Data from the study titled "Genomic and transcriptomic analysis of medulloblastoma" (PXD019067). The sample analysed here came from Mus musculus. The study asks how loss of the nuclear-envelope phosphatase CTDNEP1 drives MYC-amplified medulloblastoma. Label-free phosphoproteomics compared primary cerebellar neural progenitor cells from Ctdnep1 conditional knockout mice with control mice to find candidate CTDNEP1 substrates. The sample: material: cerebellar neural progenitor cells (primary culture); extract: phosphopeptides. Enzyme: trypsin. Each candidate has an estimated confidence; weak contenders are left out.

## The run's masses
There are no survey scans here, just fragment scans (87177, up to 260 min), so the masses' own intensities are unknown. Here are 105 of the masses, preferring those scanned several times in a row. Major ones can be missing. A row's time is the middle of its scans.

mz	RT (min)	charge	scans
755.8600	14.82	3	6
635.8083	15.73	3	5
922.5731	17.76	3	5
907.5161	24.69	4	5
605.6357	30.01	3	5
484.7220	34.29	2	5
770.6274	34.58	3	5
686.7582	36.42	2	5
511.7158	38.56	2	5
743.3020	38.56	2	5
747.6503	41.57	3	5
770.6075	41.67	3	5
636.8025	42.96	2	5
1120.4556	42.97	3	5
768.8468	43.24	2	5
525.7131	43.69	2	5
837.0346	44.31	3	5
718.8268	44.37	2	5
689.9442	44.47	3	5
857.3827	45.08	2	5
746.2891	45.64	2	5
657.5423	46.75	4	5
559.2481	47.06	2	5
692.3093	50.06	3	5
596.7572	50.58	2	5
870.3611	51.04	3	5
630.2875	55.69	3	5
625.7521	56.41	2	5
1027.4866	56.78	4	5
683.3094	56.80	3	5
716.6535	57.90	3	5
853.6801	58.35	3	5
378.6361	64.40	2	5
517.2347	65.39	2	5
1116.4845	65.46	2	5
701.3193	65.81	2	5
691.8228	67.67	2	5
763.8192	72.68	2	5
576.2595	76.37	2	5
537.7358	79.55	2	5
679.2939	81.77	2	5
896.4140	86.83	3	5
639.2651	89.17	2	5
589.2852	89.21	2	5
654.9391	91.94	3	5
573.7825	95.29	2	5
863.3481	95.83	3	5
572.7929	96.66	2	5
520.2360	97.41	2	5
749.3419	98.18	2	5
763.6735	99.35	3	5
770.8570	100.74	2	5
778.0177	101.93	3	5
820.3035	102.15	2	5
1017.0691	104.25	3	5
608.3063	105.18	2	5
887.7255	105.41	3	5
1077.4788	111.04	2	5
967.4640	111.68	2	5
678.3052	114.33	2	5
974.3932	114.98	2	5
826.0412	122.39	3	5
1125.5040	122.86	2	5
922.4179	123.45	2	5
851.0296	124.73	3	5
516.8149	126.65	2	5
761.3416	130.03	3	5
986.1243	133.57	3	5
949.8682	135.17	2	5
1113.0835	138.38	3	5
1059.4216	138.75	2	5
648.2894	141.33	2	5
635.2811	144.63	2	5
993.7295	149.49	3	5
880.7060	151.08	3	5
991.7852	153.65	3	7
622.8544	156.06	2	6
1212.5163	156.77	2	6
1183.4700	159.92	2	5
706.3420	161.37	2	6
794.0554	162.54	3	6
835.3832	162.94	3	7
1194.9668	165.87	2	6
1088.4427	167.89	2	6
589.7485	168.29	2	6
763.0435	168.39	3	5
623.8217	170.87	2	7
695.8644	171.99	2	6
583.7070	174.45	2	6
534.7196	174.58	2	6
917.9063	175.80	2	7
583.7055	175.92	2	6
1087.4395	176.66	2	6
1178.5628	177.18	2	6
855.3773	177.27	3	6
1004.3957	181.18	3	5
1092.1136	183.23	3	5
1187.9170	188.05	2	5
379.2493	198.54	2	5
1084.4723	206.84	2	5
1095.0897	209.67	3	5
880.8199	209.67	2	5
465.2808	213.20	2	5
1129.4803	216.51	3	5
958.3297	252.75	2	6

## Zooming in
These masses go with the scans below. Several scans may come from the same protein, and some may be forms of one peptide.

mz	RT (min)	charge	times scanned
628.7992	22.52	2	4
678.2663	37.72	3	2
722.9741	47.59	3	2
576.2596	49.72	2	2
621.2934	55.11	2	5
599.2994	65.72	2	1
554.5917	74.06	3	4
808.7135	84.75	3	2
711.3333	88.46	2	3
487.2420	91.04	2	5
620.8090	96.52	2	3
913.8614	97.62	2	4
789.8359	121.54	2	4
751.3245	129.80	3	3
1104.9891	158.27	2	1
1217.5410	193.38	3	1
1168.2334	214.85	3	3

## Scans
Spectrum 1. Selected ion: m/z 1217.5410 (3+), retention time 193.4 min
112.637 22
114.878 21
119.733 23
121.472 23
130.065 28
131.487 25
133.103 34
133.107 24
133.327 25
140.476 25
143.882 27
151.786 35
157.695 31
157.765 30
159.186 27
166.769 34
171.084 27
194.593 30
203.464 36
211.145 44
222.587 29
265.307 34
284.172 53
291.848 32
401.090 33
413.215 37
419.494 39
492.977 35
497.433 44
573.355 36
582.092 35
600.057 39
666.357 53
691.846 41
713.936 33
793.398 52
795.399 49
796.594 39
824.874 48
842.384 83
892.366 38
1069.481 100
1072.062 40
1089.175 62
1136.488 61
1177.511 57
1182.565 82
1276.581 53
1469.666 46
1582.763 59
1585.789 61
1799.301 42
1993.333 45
Peptide: EASPPGGSSEESQLLISAEPIVVS[+79.9663]S[+79.9663]DEEGPVEHK (tentative)
From: Sentrin-specific protease 7 (Senp7, Q8BUH8), if the peptide is right
Ions assigned:
m/z 284.172: y2
m/z 413.215: y3
m/z 666.357: y6
m/z 795.399: y7
m/z 842.384: y15-H3PO4^2+
m/z 1469.666: b15
m/z 1582.763: b16

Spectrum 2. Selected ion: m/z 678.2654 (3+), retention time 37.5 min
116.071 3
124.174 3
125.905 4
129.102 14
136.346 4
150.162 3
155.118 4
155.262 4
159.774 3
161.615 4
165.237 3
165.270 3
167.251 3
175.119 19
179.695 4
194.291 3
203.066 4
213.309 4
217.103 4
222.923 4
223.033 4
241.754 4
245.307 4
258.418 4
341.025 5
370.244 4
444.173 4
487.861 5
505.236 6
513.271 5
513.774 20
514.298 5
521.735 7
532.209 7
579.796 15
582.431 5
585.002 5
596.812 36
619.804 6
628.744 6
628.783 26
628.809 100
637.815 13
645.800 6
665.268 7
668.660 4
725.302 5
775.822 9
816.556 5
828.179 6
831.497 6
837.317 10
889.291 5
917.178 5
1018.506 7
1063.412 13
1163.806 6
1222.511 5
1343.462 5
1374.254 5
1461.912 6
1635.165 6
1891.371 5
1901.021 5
Peptide: SDS[+79.9663]ITEKEPEGDC[+57.0215]SQDR (good)
From: Nucleolar GTP-binding protein 2 (Gnl2, Q99LH1)
Ions assigned:
m/z 175.119: y1
m/z 203.066: b2
m/z 505.236: y4
m/z 532.209: y9^2+
m/z 665.268: y5
m/z 725.302: y12^2+
m/z 775.822: y13^2+
m/z 837.317: y7
m/z 1063.412: y9

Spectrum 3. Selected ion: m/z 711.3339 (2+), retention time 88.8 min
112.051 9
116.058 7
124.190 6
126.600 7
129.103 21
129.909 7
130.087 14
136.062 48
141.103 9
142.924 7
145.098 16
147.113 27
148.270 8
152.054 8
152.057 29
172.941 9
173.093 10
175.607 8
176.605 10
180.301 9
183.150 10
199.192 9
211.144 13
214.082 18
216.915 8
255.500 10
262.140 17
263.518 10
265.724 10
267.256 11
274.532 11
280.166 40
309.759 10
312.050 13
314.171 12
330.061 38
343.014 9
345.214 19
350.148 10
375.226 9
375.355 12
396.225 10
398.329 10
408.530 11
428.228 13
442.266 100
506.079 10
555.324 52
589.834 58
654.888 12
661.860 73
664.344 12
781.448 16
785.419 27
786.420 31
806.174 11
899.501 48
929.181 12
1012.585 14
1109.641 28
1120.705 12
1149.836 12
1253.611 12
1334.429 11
Peptide: TADS[+79.9663]VSPLEPPTK (tentative) or TADSVS[+79.9663]PLEPPTK (tentative)
From: Synergin gamma (Synrg, Q5SV85)
Ions assigned for the leading candidate:
m/z 129.103: y1-H2O
m/z 130.087: y1-NH3
m/z 145.098: a2
m/z 147.113: y1
m/z 173.093: b2
m/z 345.214: y3
m/z 442.266: y4
m/z 781.448: y7

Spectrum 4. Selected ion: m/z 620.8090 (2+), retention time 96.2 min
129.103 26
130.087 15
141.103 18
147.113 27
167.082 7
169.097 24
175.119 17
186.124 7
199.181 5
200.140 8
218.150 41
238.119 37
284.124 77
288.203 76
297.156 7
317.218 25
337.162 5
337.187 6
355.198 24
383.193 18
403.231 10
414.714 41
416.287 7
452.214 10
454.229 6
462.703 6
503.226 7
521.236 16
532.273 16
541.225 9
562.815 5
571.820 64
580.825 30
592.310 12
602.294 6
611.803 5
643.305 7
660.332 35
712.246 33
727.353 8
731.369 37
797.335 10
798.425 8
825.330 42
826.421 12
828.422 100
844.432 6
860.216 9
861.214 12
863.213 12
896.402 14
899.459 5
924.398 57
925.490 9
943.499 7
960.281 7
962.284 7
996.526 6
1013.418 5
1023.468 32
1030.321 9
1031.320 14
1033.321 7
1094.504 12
Peptide: [-17.0265]-QRS[+79.9663]YNLVVAK (firm)
From: Band 4.1-like protein 2 (Epb41l2, O70318)
Ions assigned:
m/z 129.103: y1-H2O
m/z 130.087: y1-NH3
m/z 147.113: y1
m/z 200.140: y2-H2O
m/z 218.150: y2
m/z 317.218: y3
m/z 337.162: b3-H3PO4
m/z 416.287: y4
m/z 462.703: b7^2+
m/z 571.820: precursor-H3PO4^2+
m/z 611.803: precursor-H2O^2+
m/z 712.246: b5
m/z 727.353: b6-H3PO4
m/z 797.335: a6
m/z 825.330: b6
m/z 826.421: b7-H3PO4
m/z 896.402: a7
m/z 924.398: b7
m/z 925.490: b8-H3PO4
m/z 996.526: b9-H3PO4
m/z 1023.468: b8
m/z 1094.504: b9

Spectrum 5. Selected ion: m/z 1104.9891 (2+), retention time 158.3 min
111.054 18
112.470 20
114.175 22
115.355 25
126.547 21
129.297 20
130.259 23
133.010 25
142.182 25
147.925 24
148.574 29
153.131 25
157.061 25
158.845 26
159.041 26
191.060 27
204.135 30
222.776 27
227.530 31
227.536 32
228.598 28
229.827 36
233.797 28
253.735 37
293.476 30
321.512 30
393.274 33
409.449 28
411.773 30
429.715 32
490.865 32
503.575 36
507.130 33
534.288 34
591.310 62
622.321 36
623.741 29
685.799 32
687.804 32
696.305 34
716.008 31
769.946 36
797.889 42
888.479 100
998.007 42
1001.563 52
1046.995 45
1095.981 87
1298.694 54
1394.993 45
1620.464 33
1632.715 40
Peptide: EDSSS[+79.9663]VKS[+79.9663]LDLPSIGGSSVGK (speculative) or EDS[+79.9663]SSVKS[+79.9663]LDLPSIGGSSVGK (speculative) or EDSS[+79.9663]SVKS[+79.9663]LDLPSIGGSSVGK (speculative)
From: Synergin gamma (Synrg, Q5SV85)
Ions assigned for the leading candidate:
m/z 204.135: y2
m/z 534.288: y6
m/z 591.310: y7
m/z 888.479: y10
m/z 1001.563: y11
m/z 1095.981: precursor-H2O^2+
m/z 1298.694: y14-H3PO4

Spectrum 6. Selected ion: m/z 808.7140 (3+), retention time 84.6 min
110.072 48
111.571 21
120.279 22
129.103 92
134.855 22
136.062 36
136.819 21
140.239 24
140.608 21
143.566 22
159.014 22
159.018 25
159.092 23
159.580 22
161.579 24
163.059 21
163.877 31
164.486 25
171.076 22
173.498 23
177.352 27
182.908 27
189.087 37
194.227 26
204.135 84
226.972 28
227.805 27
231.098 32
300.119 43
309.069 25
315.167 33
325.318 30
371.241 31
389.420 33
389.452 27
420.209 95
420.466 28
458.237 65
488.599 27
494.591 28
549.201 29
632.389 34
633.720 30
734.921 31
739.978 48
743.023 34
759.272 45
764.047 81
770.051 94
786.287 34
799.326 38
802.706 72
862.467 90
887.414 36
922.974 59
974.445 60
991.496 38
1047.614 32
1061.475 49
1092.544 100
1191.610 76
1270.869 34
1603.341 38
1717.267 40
Peptide: ESTESS[+79.9663]PGKHLVTSEELISEGK (tentative) or ES[+79.9663]TESSPGKHLVTSEELISEGK (speculative) or ESTES[+79.9663]SPGKHLVTSEELISEGK (speculative) or EST[+79.9663]ESSPGKHLVTSEELISEGK (speculative)
From: ADP-sugar pyrophosphatase (Nudt5, Q9JKX6)
Ions assigned for the leading candidate:
m/z 110.072: imm(H)
m/z 129.103: y1-H2O
m/z 189.087: a2
m/z 204.135: y2
m/z 300.119: b3-H2O
m/z 315.167: y3-H2O
m/z 420.209: y4
m/z 632.389: int(PGKHLV)
m/z 802.706: precursor-H2O^3+
m/z 862.467: y16^2+
m/z 991.496: y9
m/z 1092.544: y10
m/z 1191.610: y11

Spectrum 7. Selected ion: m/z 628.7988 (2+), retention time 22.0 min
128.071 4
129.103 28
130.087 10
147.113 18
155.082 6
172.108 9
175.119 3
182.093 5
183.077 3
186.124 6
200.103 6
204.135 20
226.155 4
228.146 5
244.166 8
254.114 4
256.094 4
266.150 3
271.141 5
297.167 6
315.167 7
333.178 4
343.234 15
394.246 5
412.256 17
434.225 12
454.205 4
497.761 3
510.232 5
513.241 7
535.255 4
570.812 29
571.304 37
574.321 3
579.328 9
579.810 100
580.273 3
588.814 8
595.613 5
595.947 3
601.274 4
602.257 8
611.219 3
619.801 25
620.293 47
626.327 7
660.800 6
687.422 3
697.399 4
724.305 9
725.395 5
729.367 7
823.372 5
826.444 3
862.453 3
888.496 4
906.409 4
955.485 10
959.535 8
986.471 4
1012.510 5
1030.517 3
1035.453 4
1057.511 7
Peptide: RAS[+79.9663]SEIVTEGK (good)
From: Sentrin-specific protease 7 (Senp7, Q8BUH8)
Ions assigned:
m/z 129.103: y1-H2O
m/z 130.087: y1-NH3
m/z 147.113: y1
m/z 186.124: y2-H2O
m/z 204.135: y2
m/z 228.146: b2
m/z 297.167: b3-H3PO4
m/z 315.167: y3-H2O
m/z 333.178: y3
m/z 434.225: y4
m/z 454.205: b8-NH3^2+
m/z 513.241: b5-H3PO4
m/z 579.810: precursor-H3PO4^2+
m/z 611.219: b5
m/z 626.327: b6-H3PO4
m/z 724.305: b6
m/z 725.395: b7-H3PO4
m/z 823.372: b7
m/z 826.444: b8-H3PO4
m/z 862.453: y8
m/z 906.409: b8-H2O
m/z 955.485: b9-H3PO4
m/z 1012.510: b10-H3PO4
m/z 1035.453: b9-H2O

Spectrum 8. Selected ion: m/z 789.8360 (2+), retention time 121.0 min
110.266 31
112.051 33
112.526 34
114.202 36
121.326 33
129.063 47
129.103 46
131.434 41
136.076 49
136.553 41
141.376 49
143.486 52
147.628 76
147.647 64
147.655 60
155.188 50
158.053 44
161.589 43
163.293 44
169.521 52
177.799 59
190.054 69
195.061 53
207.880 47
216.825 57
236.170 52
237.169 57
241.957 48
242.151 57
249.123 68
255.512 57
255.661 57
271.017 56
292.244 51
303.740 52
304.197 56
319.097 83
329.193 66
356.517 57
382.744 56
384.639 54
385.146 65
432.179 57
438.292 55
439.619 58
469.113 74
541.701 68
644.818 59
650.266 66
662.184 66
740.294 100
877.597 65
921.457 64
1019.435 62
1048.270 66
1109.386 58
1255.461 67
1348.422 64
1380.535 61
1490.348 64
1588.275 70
Peptide: [+42.0106]-M[+15.9949]EIQSGPQPGS[+79.9663]PGR (good)
From: Tubulin--tyrosine ligase-like protein 12 (Ttll12, Q3UDE2)
Ions assigned:
m/z 190.054: b1
m/z 319.097: b2
m/z 329.193: y3
m/z 432.179: b3
m/z 650.266: y6
m/z 921.457: y10-H3PO4
m/z 1019.435: y10

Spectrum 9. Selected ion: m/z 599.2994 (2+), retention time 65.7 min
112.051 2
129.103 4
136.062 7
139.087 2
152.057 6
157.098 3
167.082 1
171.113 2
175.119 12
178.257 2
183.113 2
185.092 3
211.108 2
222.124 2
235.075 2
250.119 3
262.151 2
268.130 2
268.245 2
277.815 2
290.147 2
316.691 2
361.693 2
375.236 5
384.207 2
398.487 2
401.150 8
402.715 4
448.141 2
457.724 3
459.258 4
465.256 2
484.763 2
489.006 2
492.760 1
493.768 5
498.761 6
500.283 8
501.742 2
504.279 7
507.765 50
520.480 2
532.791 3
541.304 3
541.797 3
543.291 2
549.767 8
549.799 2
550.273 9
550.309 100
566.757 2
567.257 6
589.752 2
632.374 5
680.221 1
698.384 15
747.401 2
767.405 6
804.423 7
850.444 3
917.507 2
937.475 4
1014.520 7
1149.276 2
Peptide: LS[+79.9663]LGDKEISR (firm)
From: Synergin gamma (Synrg, Q5SV85)
Ions assigned:
m/z 171.113: int(LG)
m/z 175.119: y1
m/z 183.113: b2-H3PO4
m/z 262.151: y2
m/z 316.691: y5^2+
m/z 375.236: y3
m/z 402.715: y7^2+
m/z 459.258: y8^2+
m/z 493.768: y9-H3PO4^2+
m/z 504.279: y4
m/z 550.309: precursor-H3PO4^2+
m/z 632.374: y5
m/z 747.401: y6
m/z 804.423: y7
m/z 917.507: y8

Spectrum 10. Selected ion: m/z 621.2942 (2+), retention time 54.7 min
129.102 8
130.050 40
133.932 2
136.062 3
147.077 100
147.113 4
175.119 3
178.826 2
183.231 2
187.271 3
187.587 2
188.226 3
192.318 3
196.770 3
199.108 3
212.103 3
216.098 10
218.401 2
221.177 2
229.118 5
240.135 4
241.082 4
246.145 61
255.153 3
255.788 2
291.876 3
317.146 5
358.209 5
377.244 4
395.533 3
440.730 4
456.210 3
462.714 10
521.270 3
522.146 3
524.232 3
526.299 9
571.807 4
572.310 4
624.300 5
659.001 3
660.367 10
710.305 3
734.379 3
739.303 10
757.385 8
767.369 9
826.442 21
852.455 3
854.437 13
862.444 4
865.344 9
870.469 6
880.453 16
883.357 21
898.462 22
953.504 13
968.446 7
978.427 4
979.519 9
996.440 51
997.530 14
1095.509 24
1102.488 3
Peptide: KQTS[+79.9663]VDSGIVQ (good)
From: Dedicator of cytokinesis protein 1 (Dock1, Q8BUR4)
Ions assigned:
m/z 130.050: y1-NH3
m/z 147.077: y1
m/z 229.118: y2-NH3
m/z 240.135: b2-NH3
m/z 246.145: y2
m/z 358.209: b3
m/z 526.299: b5-H3PO4
m/z 572.310: precursor-H3PO4^2+
m/z 739.303: b6
m/z 865.344: b8-H2O
m/z 883.357: b8
m/z 898.462: b9-H3PO4
m/z 968.446: a9
m/z 978.427: b9-H2O
m/z 996.440: b9
m/z 997.530: b10-H3PO4
m/z 1095.509: b10

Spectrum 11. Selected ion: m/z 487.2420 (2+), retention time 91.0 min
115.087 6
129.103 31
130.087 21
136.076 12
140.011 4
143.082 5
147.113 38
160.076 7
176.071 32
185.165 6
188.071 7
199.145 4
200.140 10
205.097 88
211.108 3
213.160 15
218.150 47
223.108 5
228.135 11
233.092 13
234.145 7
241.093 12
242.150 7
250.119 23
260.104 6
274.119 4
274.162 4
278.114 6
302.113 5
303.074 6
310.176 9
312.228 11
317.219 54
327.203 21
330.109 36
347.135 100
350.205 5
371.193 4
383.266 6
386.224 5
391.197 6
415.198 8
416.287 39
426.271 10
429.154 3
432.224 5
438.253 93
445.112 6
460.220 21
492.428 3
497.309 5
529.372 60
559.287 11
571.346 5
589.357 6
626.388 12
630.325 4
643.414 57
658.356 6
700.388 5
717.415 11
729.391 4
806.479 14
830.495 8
Relative to scan 4, the neutral mass is about 267.13 Da lighter. Shared peaks include scan 4's y1, y2, y3 and y4. Shifted by that mass: that scan's b5 to 445.112 (b3 here).
Peptide: S[+79.9663]YNLVVAK (firm)
From: Band 4.1-like protein 2 (Epb41l2, O70318)
Ions assigned:
m/z 129.103: y1-H2O
m/z 130.087: y1-NH3
m/z 136.076: imm(Y)
m/z 140.011: a1
m/z 147.113: y1
m/z 185.165: int(LV-CO)
m/z 199.145: int(VV)
m/z 200.140: y2-H2O
m/z 213.160: int(LV)
m/z 218.150: y2
m/z 228.135: int(NL)
m/z 233.092: b2-H3PO4
m/z 250.119: int(YN-CO)
m/z 278.114: int(YN)
m/z 303.074: a2
m/z 312.228: int(LVV)
m/z 317.219: y3
m/z 327.203: int(NLV)
m/z 347.135: b3-H3PO4
m/z 383.266: int(LVVA)
m/z 391.197: int(YNL)
m/z 416.287: y4
m/z 426.271: int(NLVV)
m/z 438.253: precursor-H3PO4^2+
m/z 445.112: b3
m/z 460.220: b4-H3PO4
m/z 529.372: y5
m/z 559.287: b5-H3PO4
m/z 626.388: y6-NH3
m/z 643.414: y6
m/z 658.356: b6-H3PO4
m/z 729.391: b7-H3PO4
m/z 806.479: y7

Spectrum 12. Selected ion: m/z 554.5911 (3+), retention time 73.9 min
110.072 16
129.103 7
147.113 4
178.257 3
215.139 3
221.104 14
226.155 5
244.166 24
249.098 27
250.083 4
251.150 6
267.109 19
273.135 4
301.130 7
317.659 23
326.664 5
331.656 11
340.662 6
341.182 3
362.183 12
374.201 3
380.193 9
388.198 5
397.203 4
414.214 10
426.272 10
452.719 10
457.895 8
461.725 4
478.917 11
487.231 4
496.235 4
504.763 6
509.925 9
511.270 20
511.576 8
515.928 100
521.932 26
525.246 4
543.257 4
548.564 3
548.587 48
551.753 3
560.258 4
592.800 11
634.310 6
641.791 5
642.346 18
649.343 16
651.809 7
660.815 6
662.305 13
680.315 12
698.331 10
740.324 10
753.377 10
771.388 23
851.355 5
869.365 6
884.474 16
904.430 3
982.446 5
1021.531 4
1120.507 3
Peptide: EHLYHLESELS[+79.9663]PK (good) or EHLYHLES[+79.9663]ELSPK (speculative)
From: MYG1 exonuclease (Myg1, Q9JK81)
Ions assigned for the leading candidate:
m/z 110.072: imm(H)
m/z 129.103: y1-H2O
m/z 147.113: y1
m/z 226.155: y2-H2O
m/z 244.166: y2
m/z 249.098: b2-H2O
m/z 251.150: int(HL)
m/z 267.109: b2
m/z 273.135: int(YH-CO)
m/z 301.130: int(YH)
m/z 331.656: b5-H2O^2+
m/z 340.662: b5^2+
m/z 362.183: b3-H2O
m/z 380.193: b3
m/z 388.198: b6-H2O^2+
m/z 397.203: b6^2+
m/z 414.214: int(HLY)
m/z 426.272: y4-H3PO4
m/z 452.719: b7-H2O^2+
m/z 461.725: b7^2+
m/z 496.235: b8-H2O^2+
m/z 511.270: y9-H3PO4^2+
m/z 511.576: y12^3+
m/z 521.932: precursor-H3PO4^3+
m/z 525.246: b4-H2O
m/z 543.257: b4
m/z 548.587: precursor-H2O^3+
m/z 560.258: y9^2+
m/z 592.800: y10-H3PO4^2+
m/z 641.791: y10^2+
m/z 642.346: y6-H3PO4
m/z 649.343: y11-H3PO4^2+
m/z 660.815: b11-H3PO4^2+
m/z 662.305: b5-H2O
m/z 680.315: b5
m/z 698.331: y11^2+
m/z 740.324: y6
m/z 771.388: y7-H3PO4
m/z 851.355: y7-H2O
m/z 869.365: y7
m/z 884.474: y8-H3PO4
m/z 904.430: b7-H2O
m/z 982.446: y8
m/z 1021.531: y9-H3PO4
m/z 1120.507: b9-H2O

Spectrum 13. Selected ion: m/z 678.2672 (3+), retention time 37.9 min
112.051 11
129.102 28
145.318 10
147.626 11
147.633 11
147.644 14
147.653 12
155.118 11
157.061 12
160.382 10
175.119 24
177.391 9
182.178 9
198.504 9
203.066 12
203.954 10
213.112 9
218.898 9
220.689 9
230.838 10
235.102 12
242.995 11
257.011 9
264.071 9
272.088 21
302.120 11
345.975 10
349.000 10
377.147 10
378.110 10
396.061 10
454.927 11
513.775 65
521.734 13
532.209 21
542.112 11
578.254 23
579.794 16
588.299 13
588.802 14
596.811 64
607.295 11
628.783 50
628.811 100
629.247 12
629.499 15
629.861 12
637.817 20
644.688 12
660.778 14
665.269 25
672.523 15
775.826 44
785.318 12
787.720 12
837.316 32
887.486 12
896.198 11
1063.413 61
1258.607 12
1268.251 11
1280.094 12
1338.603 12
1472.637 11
Same precursor as scan 2 and at about the same time. Recurring here: scan 2's b2, y1, y5, y7, y9, y9^2+ and y13^2+.
Peptide: SDS[+79.9663]ITEKEPEGDC[+57.0215]SQDR (good) or S[+79.9663]DSITEKEPEGDC[+57.0215]SQDR (speculative)
From: Nucleolar GTP-binding protein 2 (Gnl2, Q99LH1)
Ions assigned for the leading candidate:
m/z 175.119: y1
m/z 203.066: b2
m/z 272.088: b3-H3PO4
m/z 532.209: y9^2+
m/z 660.778: y11^2+
m/z 665.269: y5
m/z 775.826: y13^2+
m/z 837.316: y7
m/z 1063.413: y9

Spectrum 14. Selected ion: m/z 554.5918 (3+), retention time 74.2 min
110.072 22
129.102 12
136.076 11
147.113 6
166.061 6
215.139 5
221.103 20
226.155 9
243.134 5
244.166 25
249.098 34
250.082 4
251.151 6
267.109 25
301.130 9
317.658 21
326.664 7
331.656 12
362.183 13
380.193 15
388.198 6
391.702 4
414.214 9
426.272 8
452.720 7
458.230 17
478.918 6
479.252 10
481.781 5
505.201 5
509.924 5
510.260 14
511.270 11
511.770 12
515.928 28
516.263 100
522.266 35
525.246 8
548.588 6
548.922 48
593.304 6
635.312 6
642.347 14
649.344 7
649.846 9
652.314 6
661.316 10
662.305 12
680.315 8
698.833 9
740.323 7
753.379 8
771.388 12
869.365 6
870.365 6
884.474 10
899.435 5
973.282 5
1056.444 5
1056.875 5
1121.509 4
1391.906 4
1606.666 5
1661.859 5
The same precursor as scan 12 and at about the same time. Shared peaks include that scan's b2, b3, b5, y1, y2, y6 and y7.
Peptide: EHLYHLESELS[+79.9663]PK (firm)
From: MYG1 exonuclease (Myg1, Q9JK81)
Ions assigned:
m/z 110.072: imm(H)
m/z 129.102: y1-H2O
m/z 136.076: imm(Y)
m/z 147.113: y1
m/z 215.139: int(LE-CO)
m/z 226.155: y2-H2O
m/z 243.134: int(LE)
m/z 244.166: y2
m/z 249.098: b2-H2O
m/z 251.151: int(HL)
m/z 267.109: b2
m/z 301.130: int(YH)
m/z 331.656: b5-H2O^2+
m/z 362.183: b3-H2O
m/z 380.193: b3
m/z 388.198: b6-H2O^2+
m/z 414.214: int(HLY)
m/z 426.272: y4-H3PO4
m/z 452.720: b7-H2O^2+
m/z 511.270: y9-H3PO4^2+
m/z 511.770: y9-H3PO4^2+ isotope
m/z 525.246: b4-H2O
m/z 548.588: precursor-H2O^3+
m/z 642.347: y6-H3PO4
m/z 649.344: y11-H3PO4^2+
m/z 649.846: y11-H3PO4^2+ isotope
m/z 662.305: b5-H2O
m/z 680.315: b5
m/z 740.323: y6
m/z 771.388: y7-H3PO4
m/z 869.365: y7
m/z 870.365: y7 isotope
m/z 884.474: y8-H3PO4

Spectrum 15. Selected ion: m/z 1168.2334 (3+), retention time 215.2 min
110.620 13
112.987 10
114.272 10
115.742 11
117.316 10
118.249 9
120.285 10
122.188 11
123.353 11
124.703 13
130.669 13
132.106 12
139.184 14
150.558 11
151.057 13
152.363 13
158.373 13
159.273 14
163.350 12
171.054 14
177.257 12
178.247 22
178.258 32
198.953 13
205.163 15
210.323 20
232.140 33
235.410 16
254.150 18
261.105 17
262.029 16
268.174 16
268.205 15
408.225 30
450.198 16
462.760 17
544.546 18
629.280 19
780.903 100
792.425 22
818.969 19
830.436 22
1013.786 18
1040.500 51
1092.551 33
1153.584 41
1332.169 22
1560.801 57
Peptide: S[+79.9663]LDGAPIGVVDQSPPGEGSVPGPGVISYTTIQDGR (tentative) or SLDGAPIGVVDQS[+79.9663]PPGEGSVPGPGVISYTTIQDGR (speculative)
From: Band 4.1-like protein 2 (Epb41l2, O70318), if the peptide is right
Ions assigned for the leading candidate:
m/z 232.140: y2
m/z 254.150: int(VPG)
m/z 408.225: int(PGPGV)
m/z 780.903: y15^2+
m/z 792.425: b9-H3PO4
m/z 830.436: y16^2+
m/z 1040.500: y9
m/z 1092.551: y22^2+
m/z 1153.584: y10
m/z 1560.801: y15

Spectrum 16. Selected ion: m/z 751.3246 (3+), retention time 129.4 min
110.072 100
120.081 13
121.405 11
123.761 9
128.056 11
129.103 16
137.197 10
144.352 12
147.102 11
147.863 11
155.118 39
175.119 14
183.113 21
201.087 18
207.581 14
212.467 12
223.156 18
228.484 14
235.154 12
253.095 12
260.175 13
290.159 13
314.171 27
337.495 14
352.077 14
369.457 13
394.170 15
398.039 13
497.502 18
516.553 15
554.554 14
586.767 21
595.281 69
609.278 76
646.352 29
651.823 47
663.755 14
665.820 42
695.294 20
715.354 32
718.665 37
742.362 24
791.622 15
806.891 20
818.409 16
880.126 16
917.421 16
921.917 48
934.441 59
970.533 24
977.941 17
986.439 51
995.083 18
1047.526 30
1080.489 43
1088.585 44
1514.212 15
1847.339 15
Peptide: S[+79.9663]IEDDEEGHLIC[+57.0215]QSGDVLR (good)
From: Dual specificity protein kinase CLK4 (Clk4, O35493)
Ions assigned:
m/z 110.072: imm(H)
m/z 175.119: y1
m/z 183.113: b2-H3PO4
m/z 253.095: a2
m/z 646.352: y6
m/z 718.665: precursor-H3PO4^3+
m/z 742.362: y13^2+
m/z 806.891: y14^2+
m/z 917.421: y8-NH3
m/z 921.917: y16^2+
m/z 934.441: y8
m/z 986.439: y17^2+
m/z 1047.526: y9

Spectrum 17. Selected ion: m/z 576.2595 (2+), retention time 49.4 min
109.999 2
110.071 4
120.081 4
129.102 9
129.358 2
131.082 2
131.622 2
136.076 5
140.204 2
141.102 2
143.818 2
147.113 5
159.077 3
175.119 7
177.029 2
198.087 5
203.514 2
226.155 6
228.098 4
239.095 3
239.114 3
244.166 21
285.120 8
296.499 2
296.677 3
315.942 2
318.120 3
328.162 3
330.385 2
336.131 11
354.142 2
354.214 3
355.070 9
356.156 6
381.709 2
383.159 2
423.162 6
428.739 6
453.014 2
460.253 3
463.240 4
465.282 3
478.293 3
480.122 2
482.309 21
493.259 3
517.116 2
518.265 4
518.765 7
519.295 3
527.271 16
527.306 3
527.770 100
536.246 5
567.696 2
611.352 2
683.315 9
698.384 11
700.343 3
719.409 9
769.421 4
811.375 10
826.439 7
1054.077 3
Peptide: SAS[+79.9663]GASEPPLR (good) or S[+79.9663]ASGASEPPLR (speculative)
From: UPF0488 protein C8orf33 homolog (Q3U6N9)
Ions assigned for the leading candidate:
m/z 131.082: a2
m/z 159.077: b2
m/z 175.119: y1
m/z 228.098: b3-H3PO4
m/z 285.120: b4-H3PO4
m/z 356.156: b5-H3PO4
m/z 465.282: y4-NH3
m/z 482.309: y4
m/z 527.271: precursor-H3PO4^2+
m/z 611.352: y5
m/z 698.384: y6
m/z 769.421: y7
m/z 826.439: y8

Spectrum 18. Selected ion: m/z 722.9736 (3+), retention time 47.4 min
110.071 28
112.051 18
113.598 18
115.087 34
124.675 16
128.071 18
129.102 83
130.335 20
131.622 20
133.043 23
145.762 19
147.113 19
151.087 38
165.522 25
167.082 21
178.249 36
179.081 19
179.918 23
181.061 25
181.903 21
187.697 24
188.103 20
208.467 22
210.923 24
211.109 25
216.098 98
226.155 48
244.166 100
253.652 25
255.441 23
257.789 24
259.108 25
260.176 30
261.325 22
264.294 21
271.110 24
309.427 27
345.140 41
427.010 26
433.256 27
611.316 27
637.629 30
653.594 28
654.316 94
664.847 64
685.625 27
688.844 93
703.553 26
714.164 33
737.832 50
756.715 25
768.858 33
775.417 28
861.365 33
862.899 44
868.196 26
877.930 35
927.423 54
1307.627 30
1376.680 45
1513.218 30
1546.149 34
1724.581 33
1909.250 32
Peptide: SQETSC[+57.0215]PSPASSVAS[+79.9663]HETPK (speculative) or SQETSC[+57.0215]PSPASS[+79.9663]VASHETPK (speculative) or SQETSC[+57.0215]PS[+79.9663]PASSVASHETPK (speculative) or SQETSC[+57.0215]PSPAS[+79.9663]SVASHETPK (speculative)
From: Synergin gamma (Synrg, Q5SV85)
Ions assigned for the leading candidate:
m/z 110.071: imm(H)
m/z 129.102: y1-H2O
m/z 133.043: imm(C(cam))
m/z 147.113: y1
m/z 188.103: a2
m/z 216.098: b2
m/z 226.155: y2-H2O
m/z 244.166: y2
m/z 345.140: b3
m/z 611.316: y5
m/z 688.844: y14-H3PO4^2+
m/z 737.832: y14^2+
m/z 768.858: y15-H3PO4^2+
m/z 861.365: y16^2+
m/z 862.899: y17-H3PO4^2+
m/z 927.423: y18-H3PO4^2+
m/z 1376.680: y14-H3PO4

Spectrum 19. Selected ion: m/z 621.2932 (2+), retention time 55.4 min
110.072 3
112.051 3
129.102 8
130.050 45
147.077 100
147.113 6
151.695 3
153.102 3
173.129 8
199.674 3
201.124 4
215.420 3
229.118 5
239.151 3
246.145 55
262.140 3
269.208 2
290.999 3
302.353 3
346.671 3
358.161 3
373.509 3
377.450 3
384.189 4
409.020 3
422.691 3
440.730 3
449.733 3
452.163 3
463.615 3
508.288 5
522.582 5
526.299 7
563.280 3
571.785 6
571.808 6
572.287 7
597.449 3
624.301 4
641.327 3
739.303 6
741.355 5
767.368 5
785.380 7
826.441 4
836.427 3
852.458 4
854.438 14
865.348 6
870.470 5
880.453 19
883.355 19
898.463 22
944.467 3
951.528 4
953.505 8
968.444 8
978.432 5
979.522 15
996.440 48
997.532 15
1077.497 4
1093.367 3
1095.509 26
Same precursor as scan 10. Shared peaks include that scan's b6, b8, b9, b10, y1 and y2.
Peptide: KQTS[+79.9663]VDSGIVQ (fair) or KQT[+79.9663]SVDSGIVQ (speculative)
From: Dedicator of cytokinesis protein 1 (Dock1, Q8BUR4)
Ions assigned for the leading candidate:
m/z 130.050: y1-NH3
m/z 147.077: y1
m/z 229.118: y2-NH3
m/z 239.151: b2-H2O
m/z 246.145: y2
m/z 449.733: b9-H3PO4^2+
m/z 526.299: b5-H3PO4
m/z 641.327: b6-H3PO4
m/z 739.303: b6
m/z 785.380: b8-H3PO4
m/z 865.348: b8-H2O
m/z 883.355: b8
m/z 898.463: b9-H3PO4
m/z 968.444: a9
m/z 978.432: b9-H2O
m/z 996.440: b9
m/z 997.532: b10-H3PO4
m/z 1077.497: b10-H2O
m/z 1095.509: b10

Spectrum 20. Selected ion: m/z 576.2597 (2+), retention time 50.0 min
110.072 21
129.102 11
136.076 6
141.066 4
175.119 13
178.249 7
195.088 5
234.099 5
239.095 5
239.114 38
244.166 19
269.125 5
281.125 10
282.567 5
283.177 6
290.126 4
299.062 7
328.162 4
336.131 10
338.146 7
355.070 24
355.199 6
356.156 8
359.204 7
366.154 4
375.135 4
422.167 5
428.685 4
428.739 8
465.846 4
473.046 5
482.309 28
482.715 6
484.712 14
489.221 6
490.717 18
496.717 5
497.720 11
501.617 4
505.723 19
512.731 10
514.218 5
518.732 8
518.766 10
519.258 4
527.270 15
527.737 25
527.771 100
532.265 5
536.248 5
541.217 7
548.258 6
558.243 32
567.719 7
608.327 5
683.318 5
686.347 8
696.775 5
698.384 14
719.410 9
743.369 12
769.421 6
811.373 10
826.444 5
Same precursor as scan 17. A modification may sit on another residue here, which would move the fragments between the two sites. Recurring here: that scan's y1, y4, y6, y7 and y8.
Peptide: S[+79.9663]ASGASEPPLR (fair) or SAS[+79.9663]GASEPPLR (speculative)
From: UPF0488 protein C8orf33 homolog (Q3U6N9)
Ions assigned for the leading candidate:
m/z 141.066: b2-H3PO4
m/z 175.119: y1
m/z 356.156: b5-H3PO4
m/z 482.309: y4
m/z 527.270: precursor-H3PO4^2+
m/z 698.384: y6
m/z 769.421: y7
m/z 826.444: y8

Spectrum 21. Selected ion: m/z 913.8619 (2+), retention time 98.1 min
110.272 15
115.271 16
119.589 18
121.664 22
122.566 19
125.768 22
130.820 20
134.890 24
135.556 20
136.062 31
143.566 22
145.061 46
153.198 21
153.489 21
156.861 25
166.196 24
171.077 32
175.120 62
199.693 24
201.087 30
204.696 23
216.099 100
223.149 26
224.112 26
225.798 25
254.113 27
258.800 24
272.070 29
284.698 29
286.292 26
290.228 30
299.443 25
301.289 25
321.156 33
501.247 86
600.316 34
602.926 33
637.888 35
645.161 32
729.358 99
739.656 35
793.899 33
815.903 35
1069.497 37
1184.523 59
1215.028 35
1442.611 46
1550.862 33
Peptide: SGAAEEDDS[+79.9663]GVEVYYR (firm)
From: Protein RRP5 homolog (Pdcd11, Q6NS46)
Ions assigned:
m/z 145.061: b2
m/z 175.120: y1
m/z 216.099: b3
m/z 321.156: y2-NH3
m/z 501.247: y3
m/z 600.316: y4
m/z 729.358: y5
m/z 1069.497: y9-H3PO4
m/z 1184.523: y10-H3PO4
m/z 1442.611: y12-H3PO4

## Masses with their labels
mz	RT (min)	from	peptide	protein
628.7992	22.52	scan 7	RAS[+79.9663]SEIVTEGK	Senp7
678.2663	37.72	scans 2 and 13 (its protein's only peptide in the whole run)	SDS[+79.9663]ITEKEPEGDC[+57.0215]SQDR	Gnl2 (rests on one peptide)
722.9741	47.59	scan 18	SQETSC[+57.0215]PSPASSVAS[+79.9663]HETPK (site uncertain)	Synrg
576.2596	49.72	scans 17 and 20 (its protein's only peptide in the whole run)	SAS[+79.9663]GASEPPLR (site uncertain)	UPF0488 protein C8orf33 homolog (Q3U6N9) (rests on one peptide)
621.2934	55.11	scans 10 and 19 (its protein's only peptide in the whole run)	KQTS[+79.9663]VDSGIVQ	Dock1 (rests on one peptide)
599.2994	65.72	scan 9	LS[+79.9663]LGDKEISR	Synrg
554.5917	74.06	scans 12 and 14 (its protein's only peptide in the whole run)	EHLYHLESELS[+79.9663]PK	Myg1 (rests on one peptide)
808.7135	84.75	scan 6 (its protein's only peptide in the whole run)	ESTESS[+79.9663]PGKHLVTSEELISEGK (site uncertain)	Nudt5 (rests on one peptide)
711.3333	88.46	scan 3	TADS[+79.9663]VSPLEPPTK (site uncertain)	Synrg
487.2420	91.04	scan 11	S[+79.9663]YNLVVAK	Epb41l2
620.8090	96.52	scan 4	[-17.0265]-QRS[+79.9663]YNLVVAK	Epb41l2
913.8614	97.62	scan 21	SGAAEEDDS[+79.9663]GVEVYYR	Pdcd11
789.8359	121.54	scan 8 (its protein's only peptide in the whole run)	[+42.0106]-M[+15.9949]EIQSGPQPGS[+79.9663]PGR	Ttll12 (rests on one peptide)
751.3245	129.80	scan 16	S[+79.9663]IEDDEEGHLIC[+57.0215]QSGDVLR	Clk4
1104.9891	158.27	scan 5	EDSSS[+79.9663]VKS[+79.9663]LDLPSIGGSSVGK (site uncertain)	Synrg
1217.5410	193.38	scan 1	EASPPGGSSEESQLLISAEPIVVS[+79.9663]S[+79.9663]DEEGPVEHK (only a guess)	Senp7, if the peptide is right
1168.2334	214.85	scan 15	S[+79.9663]LDGAPIGVVDQSPPGEGSVPGPGVISYTTIQDGR (only a guess)	Epb41l2, if the peptide is right

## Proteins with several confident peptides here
- Scans 3, 5, 9 and 18: 4 peptides of Synergin gamma (Synrg, Q5SV85). These scans cover residues 571-583, 797-817, 991-1010 and 1066-1075 of its 1306 residues.
- Scans 4 and 11: 2 peptides of Band 4.1-like protein 2 (Epb41l2, O70318). These scans cover residues 84-93 of its 988 residues. Scan 15 may belong here too.